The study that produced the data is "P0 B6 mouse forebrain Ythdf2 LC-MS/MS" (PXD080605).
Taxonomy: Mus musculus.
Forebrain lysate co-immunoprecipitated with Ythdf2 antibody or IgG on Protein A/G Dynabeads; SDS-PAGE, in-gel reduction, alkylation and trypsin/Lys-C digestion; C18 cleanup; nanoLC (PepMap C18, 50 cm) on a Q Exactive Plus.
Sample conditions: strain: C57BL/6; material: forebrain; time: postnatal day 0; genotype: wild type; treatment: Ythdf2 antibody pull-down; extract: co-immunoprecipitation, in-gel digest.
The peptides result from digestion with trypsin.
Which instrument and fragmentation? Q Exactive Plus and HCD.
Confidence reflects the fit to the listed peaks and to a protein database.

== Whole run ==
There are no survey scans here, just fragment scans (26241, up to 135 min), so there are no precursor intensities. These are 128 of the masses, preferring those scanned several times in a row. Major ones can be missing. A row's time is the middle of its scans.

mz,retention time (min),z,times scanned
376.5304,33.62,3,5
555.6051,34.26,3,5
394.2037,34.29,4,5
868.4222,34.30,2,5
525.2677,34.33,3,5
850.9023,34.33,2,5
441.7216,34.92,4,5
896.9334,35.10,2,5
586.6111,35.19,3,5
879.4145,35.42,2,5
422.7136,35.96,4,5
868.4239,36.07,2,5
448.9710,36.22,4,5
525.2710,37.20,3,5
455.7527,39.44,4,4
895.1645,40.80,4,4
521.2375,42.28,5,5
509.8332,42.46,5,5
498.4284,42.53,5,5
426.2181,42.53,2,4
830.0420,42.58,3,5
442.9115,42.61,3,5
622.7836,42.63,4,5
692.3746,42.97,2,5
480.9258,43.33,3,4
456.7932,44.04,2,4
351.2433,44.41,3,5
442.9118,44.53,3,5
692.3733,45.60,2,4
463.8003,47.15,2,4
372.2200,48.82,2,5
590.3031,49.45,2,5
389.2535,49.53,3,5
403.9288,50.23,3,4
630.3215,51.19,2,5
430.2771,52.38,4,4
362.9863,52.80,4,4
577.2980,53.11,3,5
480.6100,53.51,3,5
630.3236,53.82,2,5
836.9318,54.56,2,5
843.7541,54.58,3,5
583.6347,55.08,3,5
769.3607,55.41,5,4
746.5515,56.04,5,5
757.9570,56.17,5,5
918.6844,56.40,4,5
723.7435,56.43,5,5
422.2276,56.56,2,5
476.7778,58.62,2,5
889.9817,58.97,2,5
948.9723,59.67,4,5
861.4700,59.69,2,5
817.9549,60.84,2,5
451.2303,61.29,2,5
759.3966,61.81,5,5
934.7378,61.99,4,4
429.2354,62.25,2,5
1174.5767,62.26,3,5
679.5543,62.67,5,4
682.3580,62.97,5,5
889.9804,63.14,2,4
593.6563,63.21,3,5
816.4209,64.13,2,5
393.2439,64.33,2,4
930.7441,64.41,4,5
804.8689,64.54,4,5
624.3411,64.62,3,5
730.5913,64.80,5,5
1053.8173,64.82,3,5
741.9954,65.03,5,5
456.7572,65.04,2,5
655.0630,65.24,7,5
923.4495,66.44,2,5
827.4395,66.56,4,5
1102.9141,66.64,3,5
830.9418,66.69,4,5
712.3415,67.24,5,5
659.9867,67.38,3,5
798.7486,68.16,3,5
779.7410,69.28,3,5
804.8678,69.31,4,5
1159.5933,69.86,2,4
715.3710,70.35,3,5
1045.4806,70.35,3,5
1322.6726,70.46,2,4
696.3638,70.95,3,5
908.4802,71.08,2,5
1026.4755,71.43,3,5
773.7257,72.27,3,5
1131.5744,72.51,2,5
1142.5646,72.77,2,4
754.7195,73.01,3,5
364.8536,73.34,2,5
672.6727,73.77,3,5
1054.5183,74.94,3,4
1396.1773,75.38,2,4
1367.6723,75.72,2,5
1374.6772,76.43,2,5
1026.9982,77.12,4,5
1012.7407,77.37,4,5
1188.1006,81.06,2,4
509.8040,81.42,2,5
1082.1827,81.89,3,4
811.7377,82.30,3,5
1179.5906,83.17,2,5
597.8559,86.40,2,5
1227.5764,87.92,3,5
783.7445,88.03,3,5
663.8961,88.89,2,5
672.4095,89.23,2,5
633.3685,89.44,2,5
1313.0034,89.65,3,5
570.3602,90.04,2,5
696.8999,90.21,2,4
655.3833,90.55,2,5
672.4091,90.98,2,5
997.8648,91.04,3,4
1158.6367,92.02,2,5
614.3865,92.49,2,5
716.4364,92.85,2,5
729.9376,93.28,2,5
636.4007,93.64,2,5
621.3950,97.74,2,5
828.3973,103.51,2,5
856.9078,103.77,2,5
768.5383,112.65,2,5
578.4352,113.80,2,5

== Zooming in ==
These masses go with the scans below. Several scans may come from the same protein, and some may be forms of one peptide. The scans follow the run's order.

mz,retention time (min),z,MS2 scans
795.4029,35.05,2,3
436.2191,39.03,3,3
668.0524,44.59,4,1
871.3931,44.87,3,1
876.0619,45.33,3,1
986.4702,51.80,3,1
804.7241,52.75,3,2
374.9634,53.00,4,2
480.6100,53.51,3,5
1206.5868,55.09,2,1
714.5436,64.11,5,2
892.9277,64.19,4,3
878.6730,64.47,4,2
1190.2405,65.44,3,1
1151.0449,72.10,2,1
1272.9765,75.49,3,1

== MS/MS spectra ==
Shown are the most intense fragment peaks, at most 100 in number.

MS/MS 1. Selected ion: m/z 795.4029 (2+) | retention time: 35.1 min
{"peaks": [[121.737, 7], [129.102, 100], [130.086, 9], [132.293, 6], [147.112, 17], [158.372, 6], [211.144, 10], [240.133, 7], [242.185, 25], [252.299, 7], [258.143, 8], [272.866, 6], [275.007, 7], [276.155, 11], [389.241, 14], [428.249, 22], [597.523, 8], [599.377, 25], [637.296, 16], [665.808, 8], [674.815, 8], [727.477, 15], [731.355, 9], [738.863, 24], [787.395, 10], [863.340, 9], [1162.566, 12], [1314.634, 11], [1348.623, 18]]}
Likeliest peptide: LKE(+57.02)C(+57.02)C(+57.02)DKPLLEK - fairly high, 90%
Protein: Albumin (ALB, P02769, Bos taurus), a common contaminant
Fragment matches: 129.102 [y1-H2O] | 130.086 [y1-NH3] | 147.112 [y1] | 211.144 [PL internal] | 242.185 [b2] | 258.143 [y2-H2O] | 276.155 [y2] | 389.241 [y3] | 428.249 [b3] | 599.377 [y5] | 665.808 [y10-H2O²⁺] | 674.815 [y10²⁺] | 727.477 [y6] | 738.863 [y11²⁺] | 863.340 [b6] | 1162.566 [y9] | 1314.634 [b10] | 1348.623 [y10]

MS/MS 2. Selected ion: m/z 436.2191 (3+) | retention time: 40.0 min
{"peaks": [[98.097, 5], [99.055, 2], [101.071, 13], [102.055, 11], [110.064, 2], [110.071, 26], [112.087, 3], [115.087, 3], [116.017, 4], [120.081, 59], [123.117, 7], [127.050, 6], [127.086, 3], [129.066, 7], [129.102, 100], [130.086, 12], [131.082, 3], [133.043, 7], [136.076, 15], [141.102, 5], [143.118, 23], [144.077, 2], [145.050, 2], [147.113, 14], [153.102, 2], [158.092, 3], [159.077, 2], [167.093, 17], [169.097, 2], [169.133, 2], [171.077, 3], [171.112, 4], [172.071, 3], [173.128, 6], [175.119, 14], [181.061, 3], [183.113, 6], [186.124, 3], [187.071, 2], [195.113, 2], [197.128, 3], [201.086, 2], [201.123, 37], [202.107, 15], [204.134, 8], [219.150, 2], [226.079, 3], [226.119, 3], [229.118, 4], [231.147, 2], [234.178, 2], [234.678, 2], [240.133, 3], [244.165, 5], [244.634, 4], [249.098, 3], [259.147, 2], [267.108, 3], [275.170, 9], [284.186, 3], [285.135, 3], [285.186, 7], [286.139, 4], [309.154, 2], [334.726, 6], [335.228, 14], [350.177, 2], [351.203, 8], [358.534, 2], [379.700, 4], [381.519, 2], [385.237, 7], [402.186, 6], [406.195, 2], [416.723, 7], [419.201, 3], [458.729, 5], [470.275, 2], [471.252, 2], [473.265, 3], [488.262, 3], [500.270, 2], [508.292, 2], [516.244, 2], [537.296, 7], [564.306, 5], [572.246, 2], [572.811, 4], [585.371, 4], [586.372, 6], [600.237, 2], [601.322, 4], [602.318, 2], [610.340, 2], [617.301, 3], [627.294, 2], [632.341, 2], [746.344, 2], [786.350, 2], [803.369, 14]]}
Likeliest peptide: FKDLGEEH(+57.02)FK - low, 45%
Protein: Albumin (ALB, P02769, Bos taurus), a common contaminant, if the peptide is right
Fragment matches: 102.055 [E immonium] | 110.071 [H immonium] | 120.081 [F immonium] | 129.102 [y1-H2O] | 130.086 [y1-NH3] | 147.113 [y1] | 244.634 [y3²⁺] | 259.147 [b2-NH3] | 286.139 [DLG internal] | 309.154 [y4²⁺] | 402.186 [y6²⁺] | 458.729 [y7²⁺] | 488.262 [y3] | 516.244 [y8²⁺] | 600.237 [EEH(+57.02)F internal] | 617.301 [y4] | 746.344 [y5] | 786.350 [y6-NH3] | 803.369 [y6]

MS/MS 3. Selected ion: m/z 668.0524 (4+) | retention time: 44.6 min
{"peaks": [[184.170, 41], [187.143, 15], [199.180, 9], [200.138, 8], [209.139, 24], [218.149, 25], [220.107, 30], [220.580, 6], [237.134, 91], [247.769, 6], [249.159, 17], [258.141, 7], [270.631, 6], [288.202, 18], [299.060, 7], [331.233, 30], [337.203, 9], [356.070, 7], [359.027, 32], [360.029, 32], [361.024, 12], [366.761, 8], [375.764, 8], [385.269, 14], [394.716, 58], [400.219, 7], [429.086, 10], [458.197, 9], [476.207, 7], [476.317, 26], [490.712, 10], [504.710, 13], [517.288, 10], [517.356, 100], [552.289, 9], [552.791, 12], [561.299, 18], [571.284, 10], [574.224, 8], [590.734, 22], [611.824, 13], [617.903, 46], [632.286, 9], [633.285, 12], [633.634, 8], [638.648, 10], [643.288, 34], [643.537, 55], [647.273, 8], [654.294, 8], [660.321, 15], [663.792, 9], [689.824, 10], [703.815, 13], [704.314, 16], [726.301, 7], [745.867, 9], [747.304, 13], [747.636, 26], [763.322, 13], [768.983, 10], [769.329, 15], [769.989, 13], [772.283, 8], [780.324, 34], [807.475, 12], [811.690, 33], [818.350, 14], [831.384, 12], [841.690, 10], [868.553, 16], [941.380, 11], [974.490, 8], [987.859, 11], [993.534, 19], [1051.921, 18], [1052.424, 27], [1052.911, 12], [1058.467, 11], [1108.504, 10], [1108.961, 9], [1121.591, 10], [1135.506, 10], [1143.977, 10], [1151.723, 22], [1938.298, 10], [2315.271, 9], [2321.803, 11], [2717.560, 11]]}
Likeliest peptide: VHKEC(+57.02)C(+57.02)H(+57.02)GDLLEC(+57.02)ADDRADLAK - low, 40% / VHKEC(+57.02)C(+57.02)HGD(+57.02)LLEC(+57.02)ADDRADLAK - very low, 20% / VHKE(+57.02)C(+57.02)C(+57.02)HGDLLEC(+57.02)ADDRADLAK - very low, 10%
The site of the modification is ambiguous.
Protein: Albumin (ALB, P02769, Bos taurus), a common contaminant, if the peptide is right
Fragment matches for the first candidate: 200.138 [y2-H2O] | 209.139 [a2] | 218.149 [y2] | 237.134 [b2] | 331.233 [y3] | 337.203 [y6²⁺] | 394.716 [y7²⁺] | 458.197 [ADDR internal] | 504.710 [b7²⁺] | 517.288 [y5] | 590.734 [b9²⁺] | 632.286 [y11²⁺] | 647.273 [b10²⁺] | 654.294 [b5] | 663.792 [precursor-NH3⁴⁺] | 703.815 [b11²⁺] | 704.314 [b11²⁺ 13C] | 768.983 [y19³⁺] | 780.324 [b19³⁺] | 811.690 [y20³⁺] | 831.384 [y15²⁺] | 841.690 [b21³⁺] | 941.380 [b15²⁺] | 974.490 [y9] | 1143.977 [y19-H2O²⁺]

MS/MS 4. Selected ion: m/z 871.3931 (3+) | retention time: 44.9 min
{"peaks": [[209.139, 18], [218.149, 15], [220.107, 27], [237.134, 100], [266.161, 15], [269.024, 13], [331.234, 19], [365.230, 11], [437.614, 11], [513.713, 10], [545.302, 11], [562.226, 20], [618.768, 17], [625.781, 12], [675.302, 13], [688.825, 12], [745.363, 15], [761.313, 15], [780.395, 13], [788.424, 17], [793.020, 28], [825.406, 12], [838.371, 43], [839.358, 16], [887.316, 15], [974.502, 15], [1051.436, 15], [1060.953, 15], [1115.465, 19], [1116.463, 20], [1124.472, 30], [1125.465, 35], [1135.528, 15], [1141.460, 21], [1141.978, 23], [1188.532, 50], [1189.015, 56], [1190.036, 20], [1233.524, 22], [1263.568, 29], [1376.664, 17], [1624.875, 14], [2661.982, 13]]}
Likeliest peptide: VHKEC(+57.02)C(+57.02)HGDLLEC(+57.02)ADDRADLAK - fairly high, 90%
Protein: Albumin (ALB, P02769, Bos taurus), a common contaminant
Fragment matches: 209.139 [a2] | 218.149 [y2] | 237.134 [b2] | 266.161 [HK internal] | 331.234 [y3] | 365.230 [b3] | 562.226 [b9²⁺] | 618.768 [b10²⁺] | 675.302 [b11²⁺] | 688.825 [y12²⁺] | 745.363 [y13²⁺] | 788.424 [y7] | 838.371 [y21³⁺] | 974.502 [y9] | 1051.436 [y18-NH3²⁺] | 1115.465 [y19-H2O²⁺] | 1124.472 [y19²⁺] | 1141.460 [b19²⁺] | 1188.532 [y20²⁺] | 1189.015 [b20-H2O²⁺] | 1233.524 [b21²⁺] | 1263.568 [y11] | 1376.664 [y12]

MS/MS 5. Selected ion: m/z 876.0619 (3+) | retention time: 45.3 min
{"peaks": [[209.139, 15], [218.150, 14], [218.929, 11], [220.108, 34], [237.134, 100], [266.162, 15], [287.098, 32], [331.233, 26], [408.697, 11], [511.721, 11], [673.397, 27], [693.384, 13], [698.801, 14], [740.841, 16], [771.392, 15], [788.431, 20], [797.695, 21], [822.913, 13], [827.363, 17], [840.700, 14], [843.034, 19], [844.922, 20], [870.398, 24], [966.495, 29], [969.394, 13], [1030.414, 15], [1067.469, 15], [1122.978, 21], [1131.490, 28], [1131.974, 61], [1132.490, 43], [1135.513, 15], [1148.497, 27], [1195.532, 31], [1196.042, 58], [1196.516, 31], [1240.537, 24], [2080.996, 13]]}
Likeliest peptide: VHKE(+14.02)C(+57.02)C(+57.02)HGDLLEC(+57.02)ADDRADLAK - very low, 25%
Protein: Albumin (ALB, P02769, Bos taurus), a common contaminant, if the peptide is right
Fragment matches: 209.139 [a2] | 218.150 [y2] | 237.134 [b2] | 266.162 [HK internal] | 331.233 [y3] | 511.721 [b8²⁺] | 673.397 [y6] | 771.392 [y7-NH3] | 788.431 [y7] | 870.398 [precursor-NH3³⁺] | 1122.978 [y19-NH3²⁺] | 1131.490 [y19²⁺] | 1148.497 [b19²⁺] | 1195.532 [y20²⁺] | 1196.042 [y20²⁺ 13C] | 1196.516 [b20-NH3²⁺] | 1240.537 [b21²⁺]

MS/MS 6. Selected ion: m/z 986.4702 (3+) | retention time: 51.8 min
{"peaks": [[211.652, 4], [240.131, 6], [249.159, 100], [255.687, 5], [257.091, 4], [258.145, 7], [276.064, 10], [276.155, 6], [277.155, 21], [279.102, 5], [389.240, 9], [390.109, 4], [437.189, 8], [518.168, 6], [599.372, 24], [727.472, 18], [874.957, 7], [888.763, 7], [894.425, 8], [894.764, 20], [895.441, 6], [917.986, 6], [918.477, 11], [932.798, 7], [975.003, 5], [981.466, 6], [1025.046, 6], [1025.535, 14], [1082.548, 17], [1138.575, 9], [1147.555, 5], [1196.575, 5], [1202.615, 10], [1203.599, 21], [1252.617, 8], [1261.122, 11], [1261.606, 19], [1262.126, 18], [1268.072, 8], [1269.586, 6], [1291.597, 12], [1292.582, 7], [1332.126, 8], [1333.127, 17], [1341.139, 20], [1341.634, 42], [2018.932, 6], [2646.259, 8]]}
Relative to scan 1, the neutral mass is about 1367.60 Da heavier. Recurring here: that scan's y2, y3, y5 and y6.
Likeliest peptide: YIC(+57.02)DNQDTISSKLKEC(+57.02)C(+57.02)DKPLLEK - fairly high, 90%
Protein: Albumin (ALB, P02769, Bos taurus), a common contaminant
Fragment matches: 249.159 [a2] | 258.145 [y2-H2O] | 276.064 [C(+57.02)D internal] | 276.155 [y2] | 277.155 [b2] | 389.240 [y3] | 390.109 [C(+57.02)DN internal] | 437.189 [b3] | 518.168 [C(+57.02)DNQ internal] | 599.372 [y5] | 727.472 [y6] | 894.425 [y22³⁺] | 894.764 [y22³⁺ 13C] | 917.986 [y15²⁺] | 1025.046 [y17²⁺] | 1082.548 [y18²⁺] | 1203.599 [y20²⁺] | 1252.617 [y21-NH3²⁺] | 1261.122 [y21²⁺] | 1291.597 [y10] | 1332.126 [y22-H2O²⁺] | 1333.127 [b22-NH3²⁺] | 1341.139 [y22²⁺] | 1341.634 [b22²⁺]

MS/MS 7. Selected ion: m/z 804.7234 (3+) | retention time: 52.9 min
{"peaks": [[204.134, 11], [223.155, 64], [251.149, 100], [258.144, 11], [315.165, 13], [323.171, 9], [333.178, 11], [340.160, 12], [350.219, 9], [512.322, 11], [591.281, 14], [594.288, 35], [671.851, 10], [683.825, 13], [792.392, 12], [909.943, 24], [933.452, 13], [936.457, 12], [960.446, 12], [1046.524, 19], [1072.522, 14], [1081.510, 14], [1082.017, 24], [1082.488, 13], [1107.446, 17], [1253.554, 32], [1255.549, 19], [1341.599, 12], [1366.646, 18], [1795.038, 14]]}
Likeliest peptide: HLVDEPQNLIKQNC(+57.02)DQFE(+57.02)K - very low, 25% / HLVDEPQNLIKQNC(+57.02)DQFEK(+57.02) - very low, 15%
The site of the modification is ambiguous.
Protein: Albumin (ALB, P02769, Bos taurus), a common contaminant, if the peptide is right
Fragment matches for the first candidate: 223.155 [a2] | 251.149 [b2] | 315.165 [y2-H2O] | 333.178 [y2] | 340.160 [PQN internal] | 350.219 [b3] | 591.281 [y4-NH3] | 594.288 [b5] | 683.825 [y10²⁺] | 909.943 [y14²⁺] | 933.452 [b8] | 1046.524 [b9] | 1081.510 [y17²⁺] | 1082.017 [y17²⁺ 13C] | 1107.446 [y8-H2O] | 1253.554 [y9] | 1366.646 [y10]

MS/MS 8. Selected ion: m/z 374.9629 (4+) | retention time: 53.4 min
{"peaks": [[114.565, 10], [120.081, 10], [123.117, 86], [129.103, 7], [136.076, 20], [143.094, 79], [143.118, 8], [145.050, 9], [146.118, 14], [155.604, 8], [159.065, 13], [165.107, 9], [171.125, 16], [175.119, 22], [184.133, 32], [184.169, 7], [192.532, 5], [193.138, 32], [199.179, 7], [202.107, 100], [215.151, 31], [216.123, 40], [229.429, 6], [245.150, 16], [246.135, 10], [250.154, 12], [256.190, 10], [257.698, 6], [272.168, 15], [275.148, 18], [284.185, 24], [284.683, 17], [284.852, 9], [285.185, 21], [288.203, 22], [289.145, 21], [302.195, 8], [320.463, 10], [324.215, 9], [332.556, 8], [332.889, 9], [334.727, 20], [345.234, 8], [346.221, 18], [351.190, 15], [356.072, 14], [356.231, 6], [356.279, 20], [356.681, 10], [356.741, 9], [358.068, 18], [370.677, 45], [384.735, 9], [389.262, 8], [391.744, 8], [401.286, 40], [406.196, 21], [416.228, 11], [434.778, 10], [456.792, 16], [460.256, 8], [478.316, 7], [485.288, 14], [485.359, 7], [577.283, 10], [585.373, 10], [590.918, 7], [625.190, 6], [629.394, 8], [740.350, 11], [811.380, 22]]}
Likeliest peptide: (+57.02)-RHPEYAVSVLLR - low, 55% / RH(+57.02)PEYAVSVLLR - very low, 15%
The site of the modification is ambiguous.
Protein: Albumin (ALB, P02769, Bos taurus), a common contaminant, if the peptide is right
Fragment matches for the first candidate: 136.076 [Y immonium] | 175.119 [y1] | 288.203 [y2] | 289.145 [b4²⁺] | 334.727 [y6-H2O²⁺] | 351.190 [b2] | 370.677 [b5²⁺] | 401.286 [y3] | 406.196 [b6²⁺] | 577.283 [b4] | 740.350 [b5] | 811.380 [b6]

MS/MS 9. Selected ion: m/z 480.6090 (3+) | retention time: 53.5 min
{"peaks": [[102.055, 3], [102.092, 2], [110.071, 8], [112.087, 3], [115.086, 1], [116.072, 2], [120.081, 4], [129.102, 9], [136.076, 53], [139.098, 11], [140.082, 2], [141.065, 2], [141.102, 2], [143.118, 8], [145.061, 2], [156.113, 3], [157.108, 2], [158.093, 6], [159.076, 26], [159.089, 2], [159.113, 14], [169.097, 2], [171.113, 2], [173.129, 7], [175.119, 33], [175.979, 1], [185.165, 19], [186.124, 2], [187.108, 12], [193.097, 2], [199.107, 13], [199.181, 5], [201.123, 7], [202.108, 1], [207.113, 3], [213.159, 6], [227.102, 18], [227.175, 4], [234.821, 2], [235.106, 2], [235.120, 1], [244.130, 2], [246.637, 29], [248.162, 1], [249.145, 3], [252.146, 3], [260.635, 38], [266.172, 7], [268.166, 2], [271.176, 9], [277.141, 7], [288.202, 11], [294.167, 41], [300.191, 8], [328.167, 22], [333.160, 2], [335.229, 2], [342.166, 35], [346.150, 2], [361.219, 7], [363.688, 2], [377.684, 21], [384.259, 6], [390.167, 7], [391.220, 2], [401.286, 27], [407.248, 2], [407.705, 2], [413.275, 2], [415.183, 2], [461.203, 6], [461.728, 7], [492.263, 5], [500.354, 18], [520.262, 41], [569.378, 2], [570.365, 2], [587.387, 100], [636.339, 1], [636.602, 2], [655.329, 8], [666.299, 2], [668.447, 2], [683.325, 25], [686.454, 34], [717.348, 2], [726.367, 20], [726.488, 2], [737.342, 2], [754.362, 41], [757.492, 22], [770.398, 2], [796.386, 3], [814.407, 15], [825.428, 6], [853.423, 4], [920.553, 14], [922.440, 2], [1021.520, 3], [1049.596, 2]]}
Likeliest peptide: RHPEYAVSVLLR - high, 99%
Protein: Albumin (ALB, P02769, Bos taurus), a common contaminant
Fragment matches: 102.055 [E immonium] | 110.071 [H immonium] | 112.087 [R-NH3 immonium] | 136.076 [Y immonium] | 143.118 [AV-CO internal] | 157.108 [y1-H2O] | 158.093 [y1-NH3] | 171.113 [AV internal] | 175.119 [y1] | 185.165 [VL-CO internal] | 187.108 [b3-H2O²⁺] | 199.107 [PE-CO internal] | 199.181 [LL-CO internal] | 207.113 [YA-CO internal] | 213.159 [VL internal] | 227.102 [PE internal] | 227.175 [LL internal] | 235.106 [YA internal] | 235.120 [HP internal] | 260.635 [b4²⁺] | 266.172 [a2] | 271.176 [y2-NH3] | 277.141 [b2-NH3] | 288.202 [y2] | 294.167 [b2] | 300.191 [SVL internal] | 333.160 [b5-H2O²⁺] | 342.166 [b5²⁺] | 377.684 [b6²⁺] | 384.259 [y3-NH3] | 390.167 [PEY internal] | 391.220 [b3] | 401.286 [y3] | 413.275 [SVLL internal] | 461.203 [PEYA internal] | 461.728 [b8-H2O²⁺] | 492.263 [a4] | 500.354 [y4] | 520.262 [b4] | 569.378 [y5-H2O] | 570.365 [y5-NH3] | 587.387 [y5] | 655.329 [a5] | 666.299 [b5-NH3] | 668.447 [y6-H2O] | 683.325 [b5] | 686.454 [y6] | 726.367 [a6] | 737.342 [b6-NH3] | 754.362 [b6] | 757.492 [y7] | 853.423 [b7] | 920.553 [y8] | 1021.520 [b9-H2O] | 1049.596 [y9]

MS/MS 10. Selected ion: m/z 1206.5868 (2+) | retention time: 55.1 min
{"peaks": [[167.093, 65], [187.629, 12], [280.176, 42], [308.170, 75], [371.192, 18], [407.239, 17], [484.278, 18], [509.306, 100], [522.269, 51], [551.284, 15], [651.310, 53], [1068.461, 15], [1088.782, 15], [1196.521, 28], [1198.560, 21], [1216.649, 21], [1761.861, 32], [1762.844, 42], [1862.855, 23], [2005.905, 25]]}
Likeliest peptide: (+57.02)-HLVDEPQNLIKQNC(+57.02)DQFEK - very low, 30% / H(+57.02)LVDEPQNLIKQNC(+57.02)DQFEK - very low, 5%
The site of the modification is ambiguous.
Protein: Albumin (ALB, P02769, Bos taurus), a common contaminant, if the peptide is right
Fragment matches for the first candidate: 167.093 [a1] | 280.176 [a2] | 308.170 [b2] | 407.239 [b3] | 522.269 [b4] | 551.284 [y4] | 651.310 [b5] | 1068.461 [y8] | 1196.521 [y9] | 1216.649 [b10] | 1761.861 [y14] | 2005.905 [y16]

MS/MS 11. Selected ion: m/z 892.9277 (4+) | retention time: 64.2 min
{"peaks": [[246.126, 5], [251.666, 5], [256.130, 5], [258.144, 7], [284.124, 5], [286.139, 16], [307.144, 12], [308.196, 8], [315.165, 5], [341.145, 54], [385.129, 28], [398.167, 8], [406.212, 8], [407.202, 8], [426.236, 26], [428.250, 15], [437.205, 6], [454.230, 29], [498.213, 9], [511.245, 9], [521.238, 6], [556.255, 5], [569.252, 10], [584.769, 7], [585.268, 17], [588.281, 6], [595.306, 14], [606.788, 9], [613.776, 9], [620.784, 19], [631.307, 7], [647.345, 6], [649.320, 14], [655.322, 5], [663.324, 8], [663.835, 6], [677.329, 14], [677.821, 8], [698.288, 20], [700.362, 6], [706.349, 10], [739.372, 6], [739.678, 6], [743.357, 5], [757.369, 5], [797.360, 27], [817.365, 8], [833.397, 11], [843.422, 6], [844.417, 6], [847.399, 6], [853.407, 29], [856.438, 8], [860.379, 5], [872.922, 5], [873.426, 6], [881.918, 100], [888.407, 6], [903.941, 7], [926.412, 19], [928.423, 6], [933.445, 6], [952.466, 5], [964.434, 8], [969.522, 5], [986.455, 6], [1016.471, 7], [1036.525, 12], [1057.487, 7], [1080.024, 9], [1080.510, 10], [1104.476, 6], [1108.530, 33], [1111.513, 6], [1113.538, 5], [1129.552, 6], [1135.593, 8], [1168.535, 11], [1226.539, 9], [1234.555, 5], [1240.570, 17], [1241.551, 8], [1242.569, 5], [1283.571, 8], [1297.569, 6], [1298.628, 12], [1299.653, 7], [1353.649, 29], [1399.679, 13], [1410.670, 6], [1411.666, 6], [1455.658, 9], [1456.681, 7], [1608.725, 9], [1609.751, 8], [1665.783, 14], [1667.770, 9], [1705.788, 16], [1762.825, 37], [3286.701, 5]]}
Likeliest peptide: no peptide assigned

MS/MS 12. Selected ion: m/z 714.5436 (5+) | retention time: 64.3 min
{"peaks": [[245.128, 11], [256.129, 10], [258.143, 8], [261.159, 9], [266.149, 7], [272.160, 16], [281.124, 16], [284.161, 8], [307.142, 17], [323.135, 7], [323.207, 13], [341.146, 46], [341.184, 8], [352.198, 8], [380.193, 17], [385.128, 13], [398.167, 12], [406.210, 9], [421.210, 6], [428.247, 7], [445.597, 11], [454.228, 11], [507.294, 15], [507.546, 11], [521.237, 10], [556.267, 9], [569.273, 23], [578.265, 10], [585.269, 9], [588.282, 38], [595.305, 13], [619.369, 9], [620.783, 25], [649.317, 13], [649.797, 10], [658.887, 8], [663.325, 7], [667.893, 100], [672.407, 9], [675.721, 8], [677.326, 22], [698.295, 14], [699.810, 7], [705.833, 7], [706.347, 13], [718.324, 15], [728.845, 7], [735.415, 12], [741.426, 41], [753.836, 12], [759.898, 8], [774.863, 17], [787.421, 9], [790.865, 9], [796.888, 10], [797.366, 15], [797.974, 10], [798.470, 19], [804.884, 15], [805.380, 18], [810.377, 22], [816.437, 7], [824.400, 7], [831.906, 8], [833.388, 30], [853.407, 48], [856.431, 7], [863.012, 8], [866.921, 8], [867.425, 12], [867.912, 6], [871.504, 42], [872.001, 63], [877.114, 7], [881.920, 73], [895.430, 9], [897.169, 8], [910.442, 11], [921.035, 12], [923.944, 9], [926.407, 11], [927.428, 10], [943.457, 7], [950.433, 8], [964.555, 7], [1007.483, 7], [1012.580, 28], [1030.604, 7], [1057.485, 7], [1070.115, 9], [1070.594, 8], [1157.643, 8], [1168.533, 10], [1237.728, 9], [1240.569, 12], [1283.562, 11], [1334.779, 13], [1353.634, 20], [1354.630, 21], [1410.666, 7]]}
Likeliest peptide: SHC(+57.02)IAEVEKDAIPENLPPLTADFAEDK(+57.02)DVC(+57.02)K - very low, 30% / SHC(+57.02)IAEVEKDAIPENLPPLTADFAEDKD(+57.02)VC(+57.02)K - very low, 25% / SHC(+57.02)IAEVEKDAIPENLPPLTADFAE(+57.02)DKDVC(+57.02)K - very low, 10% / SHC(+57.02)IAEVEKDAIPENLPPLTADFAED(+57.02)KDVC(+57.02)K - very low, 5%
The site of the modification is ambiguous.
Protein: Albumin (ALB, P02769, Bos taurus), a common contaminant, if the peptide is right
Fragment matches for the first candidate: 307.142 [y2] | 323.135 [PEN-H2O internal] | 341.146 [PEN internal] | 385.128 [b3] | 406.210 [y3] | 428.247 [KDAI internal] | 454.228 [IPEN internal] | 521.237 [y4] | 585.269 [b10²⁺] | 588.282 [y15³⁺] | 595.305 [PPLTAD internal] | 620.783 [b11²⁺] | 677.326 [b12²⁺] | 698.295 [b6] | 706.347 [y5] | 797.366 [b7] | 824.400 [y14-H2O²⁺] | 833.388 [y14²⁺] | 881.920 [y15²⁺] | 895.430 [b16-NH3²⁺] | 926.407 [b8] | 943.457 [b17-H2O²⁺] | 950.433 [y7] | 1168.533 [y9] | 1240.569 [b11] | 1283.562 [y10] | 1353.634 [b12] | 1354.630 [b12 13C]

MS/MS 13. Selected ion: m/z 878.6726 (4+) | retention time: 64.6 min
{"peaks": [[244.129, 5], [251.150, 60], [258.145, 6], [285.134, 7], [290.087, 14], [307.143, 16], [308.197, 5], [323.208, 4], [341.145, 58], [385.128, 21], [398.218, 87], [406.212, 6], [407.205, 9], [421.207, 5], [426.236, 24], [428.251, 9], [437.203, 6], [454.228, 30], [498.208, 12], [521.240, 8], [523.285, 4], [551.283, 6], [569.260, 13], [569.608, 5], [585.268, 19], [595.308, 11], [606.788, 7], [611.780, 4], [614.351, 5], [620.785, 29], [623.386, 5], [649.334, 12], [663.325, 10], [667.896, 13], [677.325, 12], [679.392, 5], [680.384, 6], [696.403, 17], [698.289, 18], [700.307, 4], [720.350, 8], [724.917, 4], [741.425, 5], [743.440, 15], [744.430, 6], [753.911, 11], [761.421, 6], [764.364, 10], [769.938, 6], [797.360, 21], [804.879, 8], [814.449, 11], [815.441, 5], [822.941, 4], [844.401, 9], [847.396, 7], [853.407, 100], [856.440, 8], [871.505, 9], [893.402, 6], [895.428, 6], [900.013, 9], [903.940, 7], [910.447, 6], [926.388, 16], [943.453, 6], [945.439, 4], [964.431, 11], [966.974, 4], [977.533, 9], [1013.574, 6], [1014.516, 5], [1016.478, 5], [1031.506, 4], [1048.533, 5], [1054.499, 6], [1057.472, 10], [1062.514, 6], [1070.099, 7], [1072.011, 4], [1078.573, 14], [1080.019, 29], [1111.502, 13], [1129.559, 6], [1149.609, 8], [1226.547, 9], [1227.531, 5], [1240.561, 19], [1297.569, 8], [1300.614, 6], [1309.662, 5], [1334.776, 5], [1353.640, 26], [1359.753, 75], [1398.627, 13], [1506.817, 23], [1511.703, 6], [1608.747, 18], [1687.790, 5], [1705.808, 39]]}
Likeliest peptide: SHC(+57.02)IAEVEKDAIPENLPPLTADFAEDKDVC(+57.02)K - high, 99%
Protein: Albumin (ALB, P02769, Bos taurus), a common contaminant
Fragment matches: 244.129 [KD internal] | 258.145 [EK internal] | 285.134 [b5²⁺] | 307.143 [y2] | 308.197 [LPP internal] | 341.145 [PEN internal] | 385.128 [b3] | 406.212 [y3] | 428.251 [KDAI internal] | 454.228 [IPEN internal] | 498.208 [b4] | 521.240 [y4] | 551.283 [PENLP internal] | 569.260 [b5] | 585.268 [b10²⁺] | 595.308 [PPLTAD internal] | 611.780 [b11-H2O²⁺] | 620.785 [b11²⁺] | 649.334 [y5] | 677.325 [b12²⁺] | 698.289 [b6] | 720.350 [y19³⁺] | 764.364 [y6] | 797.360 [b7] | 804.879 [y14²⁺] | 844.401 [y15-H2O²⁺] | 847.396 [b15²⁺] | 853.407 [y15²⁺] | 893.402 [y7] | 895.428 [b16-NH3²⁺] | 903.940 [b16²⁺] | 926.388 [b8] | 943.453 [b17-H2O²⁺] | 964.431 [y8] | 966.974 [y17²⁺] | 1031.506 [y18²⁺] | 1048.533 [b19-H2O²⁺] | 1054.499 [b9] | 1080.019 [y19²⁺] | 1111.502 [y9] | 1226.547 [y10] | 1240.561 [b11] | 1297.569 [y11] | 1353.640 [b12] | 1398.627 [y12] | 1511.703 [y13] | 1608.747 [y14] | 1687.790 [y15-H2O] | 1705.808 [y15]
Probable co-eluting peptide: IHFPLATYAPVISAEK, charge 2, m/z 878.99; its peaks: 251.150 [b2] | 398.218 [b3] | 679.392 [b6] | 977.533 [y9] | 1078.573 [y10] | 1149.609 [y11] | 1359.753 [y13] | 1506.817 [y14]

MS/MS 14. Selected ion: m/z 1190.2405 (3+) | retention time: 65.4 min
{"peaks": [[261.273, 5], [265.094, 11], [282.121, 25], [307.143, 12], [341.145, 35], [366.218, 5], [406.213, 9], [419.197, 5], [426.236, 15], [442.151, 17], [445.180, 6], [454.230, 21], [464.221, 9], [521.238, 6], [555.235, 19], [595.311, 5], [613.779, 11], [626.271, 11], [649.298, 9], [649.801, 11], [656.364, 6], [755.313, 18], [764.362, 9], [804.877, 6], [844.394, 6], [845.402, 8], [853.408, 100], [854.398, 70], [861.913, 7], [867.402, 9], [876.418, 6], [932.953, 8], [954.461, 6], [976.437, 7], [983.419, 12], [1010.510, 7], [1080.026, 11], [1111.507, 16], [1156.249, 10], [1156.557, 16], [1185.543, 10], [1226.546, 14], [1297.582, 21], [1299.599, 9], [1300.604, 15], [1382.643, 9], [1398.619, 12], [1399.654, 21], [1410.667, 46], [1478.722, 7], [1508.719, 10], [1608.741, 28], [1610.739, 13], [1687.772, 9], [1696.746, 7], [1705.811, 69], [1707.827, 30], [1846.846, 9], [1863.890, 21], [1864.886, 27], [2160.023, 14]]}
Likeliest peptide: SH(+57.02)C(+57.02)IAEVEKDAIPENLPPLTADFAEDKDVC(+57.02)K - very low, 35% / (+57.02)-SHC(+57.02)IAEVEKDAIPENLPPLTADFAEDKDVC(+57.02)K - very low, 35%
The site of the modification is ambiguous.
Protein: Albumin (ALB, P02769, Bos taurus), a common contaminant, if the peptide is right
Fragment matches for the first candidate: 282.121 [b2] | 307.143 [y2] | 341.145 [PEN internal] | 406.213 [y3] | 442.151 [b3] | 454.230 [IPEN internal] | 521.238 [y4] | 555.235 [b4] | 595.311 [PPLTAD internal] | 613.779 [b10²⁺] | 626.271 [b5] | 649.298 [b11²⁺] | 649.801 [b11²⁺ 13C] | 755.313 [b6] | 764.362 [y6] | 804.877 [y14²⁺] | 844.394 [y15-H2O²⁺] | 853.408 [y15²⁺] | 867.402 [b15-NH3²⁺] | 983.419 [b8] | 1080.026 [y19²⁺] | 1111.507 [b9] | 1226.546 [b10] | 1297.582 [b11] | 1398.619 [y12] | 1410.667 [b12] | 1608.741 [y14] | 1705.811 [y15] | 1846.846 [b16-NH3] | 1863.890 [b16] | 1864.886 [b16 13C]

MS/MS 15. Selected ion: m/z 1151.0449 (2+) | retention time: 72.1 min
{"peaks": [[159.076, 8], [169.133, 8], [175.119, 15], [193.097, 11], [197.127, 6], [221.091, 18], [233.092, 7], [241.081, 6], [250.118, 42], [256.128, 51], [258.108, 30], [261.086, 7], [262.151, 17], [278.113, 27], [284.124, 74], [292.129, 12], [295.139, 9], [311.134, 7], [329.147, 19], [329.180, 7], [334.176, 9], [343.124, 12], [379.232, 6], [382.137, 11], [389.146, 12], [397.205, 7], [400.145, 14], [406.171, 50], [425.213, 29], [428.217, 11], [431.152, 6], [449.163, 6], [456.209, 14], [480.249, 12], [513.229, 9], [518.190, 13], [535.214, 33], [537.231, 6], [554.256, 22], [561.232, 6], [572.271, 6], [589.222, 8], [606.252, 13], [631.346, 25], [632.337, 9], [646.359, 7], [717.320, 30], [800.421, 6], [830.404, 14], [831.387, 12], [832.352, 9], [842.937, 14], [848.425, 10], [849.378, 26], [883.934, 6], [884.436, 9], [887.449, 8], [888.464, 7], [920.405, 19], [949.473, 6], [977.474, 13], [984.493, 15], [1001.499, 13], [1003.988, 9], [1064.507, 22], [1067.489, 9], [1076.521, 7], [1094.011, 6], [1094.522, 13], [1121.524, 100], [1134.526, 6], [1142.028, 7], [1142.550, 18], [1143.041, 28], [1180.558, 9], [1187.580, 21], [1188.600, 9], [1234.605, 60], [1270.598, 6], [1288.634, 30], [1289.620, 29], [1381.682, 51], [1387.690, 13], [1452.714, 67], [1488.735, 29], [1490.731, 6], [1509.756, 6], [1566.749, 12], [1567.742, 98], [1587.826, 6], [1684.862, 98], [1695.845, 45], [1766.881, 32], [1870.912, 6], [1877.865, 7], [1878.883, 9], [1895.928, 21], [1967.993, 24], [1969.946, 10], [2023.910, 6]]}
Likeliest peptide: NYQEAKDAFLGSFLYEYSR - high, 99%
Protein: Albumin (ALB, P02769, Bos taurus), a common contaminant
Fragment matches: 175.119 [y1] | 250.118 [a2] | 258.108 [QE internal] | 261.086 [b2-NH3] | 262.151 [y2] | 278.113 [b2] | 292.129 [YQ internal] | 311.134 [QEA-H2O internal] | 329.147 [QEA internal] | 329.180 [EAK internal] | 389.146 [b3-NH3] | 406.171 [b3] | 425.213 [y3] | 518.190 [b4-NH3] | 535.214 [b4] | 537.231 [y4-NH3] | 554.256 [y4] | 589.222 [b5-NH3] | 606.252 [b5] | 717.320 [y5] | 830.404 [y6] | 832.352 [b7-NH3] | 848.425 [y14²⁺] | 849.378 [b7] | 883.934 [y15²⁺] | 884.436 [y15²⁺ 13C] | 920.405 [b8] | 977.474 [y7] | 1003.988 [y17-NH3²⁺] | 1064.507 [y8] | 1067.489 [b9] | 1094.011 [y18²⁺] | 1094.522 [y18²⁺ 13C] | 1121.524 [y9] | 1142.028 [precursor-H2O²⁺] | 1180.558 [b10] | 1234.605 [y10] | 1381.682 [y11] | 1452.714 [y12] | 1566.749 [b14-H2O] | 1567.742 [y13] | 1695.845 [y14] | 1766.881 [y15] | 1878.883 [y16-NH3] | 1895.928 [y16]

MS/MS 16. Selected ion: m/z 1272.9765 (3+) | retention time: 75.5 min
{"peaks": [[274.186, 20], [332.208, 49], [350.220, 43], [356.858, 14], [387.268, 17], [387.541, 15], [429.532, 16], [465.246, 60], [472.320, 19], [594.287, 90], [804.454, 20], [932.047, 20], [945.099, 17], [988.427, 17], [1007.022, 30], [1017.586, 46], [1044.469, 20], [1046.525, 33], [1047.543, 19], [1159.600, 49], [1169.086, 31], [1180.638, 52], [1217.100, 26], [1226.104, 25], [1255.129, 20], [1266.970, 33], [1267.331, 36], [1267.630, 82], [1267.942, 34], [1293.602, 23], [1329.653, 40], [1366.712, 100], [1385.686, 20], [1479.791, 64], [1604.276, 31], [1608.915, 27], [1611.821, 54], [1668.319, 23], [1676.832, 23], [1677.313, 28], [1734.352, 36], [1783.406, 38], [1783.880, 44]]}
Likeliest peptide: HLVDEPQNLIKQNC(+57.02)DQ(+0.98)FEKLGEYGFQNALIVR - low, 45% / HLVDEPQNLIKQN(+0.98)C(+57.02)DQFEKLGEYGFQNALIVR - very low, 30% / HLVDEPQNLIKQ(+0.98)NC(+57.02)DQFEKLGEYGFQNALIVR - very low, 5%
The site of the modification is ambiguous.
Protein: Albumin (ALB, P02769, Bos taurus), a common contaminant, if the peptide is right
Fragment matches for the first candidate: 274.186 [y2] | 332.208 [b3-H2O] | 350.220 [b3] | 387.268 [y3] | 465.246 [b4] | 594.287 [b5] | 804.454 [y14²⁺] | 1007.022 [y17²⁺] | 1017.586 [y9] | 1046.525 [b9] | 1159.600 [b10] | 1180.638 [y10] | 1217.100 [b20-H2O²⁺] | 1226.104 [b20²⁺] | 1266.970 [precursor-H2O³⁺] | 1329.653 [y22²⁺] | 1366.712 [y12] | 1479.791 [y13] | 1668.319 [y28-NH3²⁺] | 1676.832 [y28²⁺] | 1734.352 [y29²⁺] | 1783.880 [y30²⁺]

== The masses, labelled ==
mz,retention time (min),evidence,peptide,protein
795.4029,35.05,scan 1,LKE(+57.02)C(+57.02)C(+57.02)DKPLLEK,"ALB of Bos taurus, a contaminant"
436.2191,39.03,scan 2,FKDLGEEH(+57.02)FK (only a guess),"ALB of Bos taurus, a contaminant, if the peptide is right"
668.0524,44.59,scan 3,VHKEC(+57.02)C(+57.02)H(+57.02)GDLLEC(+57.02)ADDRADLAK (only a guess),"ALB of Bos taurus, a contaminant, if the peptide is right"
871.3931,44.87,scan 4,VHKEC(+57.02)C(+57.02)HGDLLEC(+57.02)ADDRADLAK,"ALB of Bos taurus, a contaminant"
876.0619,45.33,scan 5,VHKE(+14.02)C(+57.02)C(+57.02)HGDLLEC(+57.02)ADDRADLAK (only a guess),"ALB of Bos taurus, a contaminant, if the peptide is right"
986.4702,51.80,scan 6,YIC(+57.02)DNQDTISSKLKEC(+57.02)C(+57.02)DKPLLEK,"ALB of Bos taurus, a contaminant"
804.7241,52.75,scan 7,HLVDEPQNLIKQNC(+57.02)DQFE(+57.02)K (only a guess),"ALB of Bos taurus, a contaminant, if the peptide is right"
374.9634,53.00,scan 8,(+57.02)-RHPEYAVSVLLR (uncertain),"ALB of Bos taurus, a contaminant, if the peptide is right"
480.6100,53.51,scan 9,RHPEYAVSVLLR,"ALB of Bos taurus, a contaminant"
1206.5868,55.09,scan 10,(+57.02)-HLVDEPQNLIKQNC(+57.02)DQFEK (only a guess),"ALB of Bos taurus, a contaminant, if the peptide is right"
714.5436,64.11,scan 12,SHC(+57.02)IAEVEKDAIPENLPPLTADFAEDK(+57.02)DVC(+57.02)K (only a guess),"ALB of Bos taurus, a contaminant, if the peptide is right"
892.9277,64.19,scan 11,not assigned,-
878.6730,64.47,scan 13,SHC(+57.02)IAEVEKDAIPENLPPLTADFAEDKDVC(+57.02)K,"ALB of Bos taurus, a contaminant"
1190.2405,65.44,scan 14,SH(+57.02)C(+57.02)IAEVEKDAIPENLPPLTADFAEDKDVC(+57.02)K (only a guess),"ALB of Bos taurus, a contaminant, if the peptide is right"
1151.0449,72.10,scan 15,NYQEAKDAFLGSFLYEYSR,"ALB of Bos taurus, a contaminant"
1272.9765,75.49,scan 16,HLVDEPQNLIKQNC(+57.02)DQ(+0.98)FEKLGEYGFQNALIVR (only a guess),"ALB of Bos taurus, a contaminant, if the peptide is right"

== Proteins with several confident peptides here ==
- Scans 1, 4, 6, 9, 13 and 15: 6 peptides of Albumin (ALB, P02769, Bos taurus), a common contaminant. These scans cover residues 264-371 of its 607 residues. Scans 2, 3, 5, 7, 8, 10, 12, 14 and 16 may belong here too.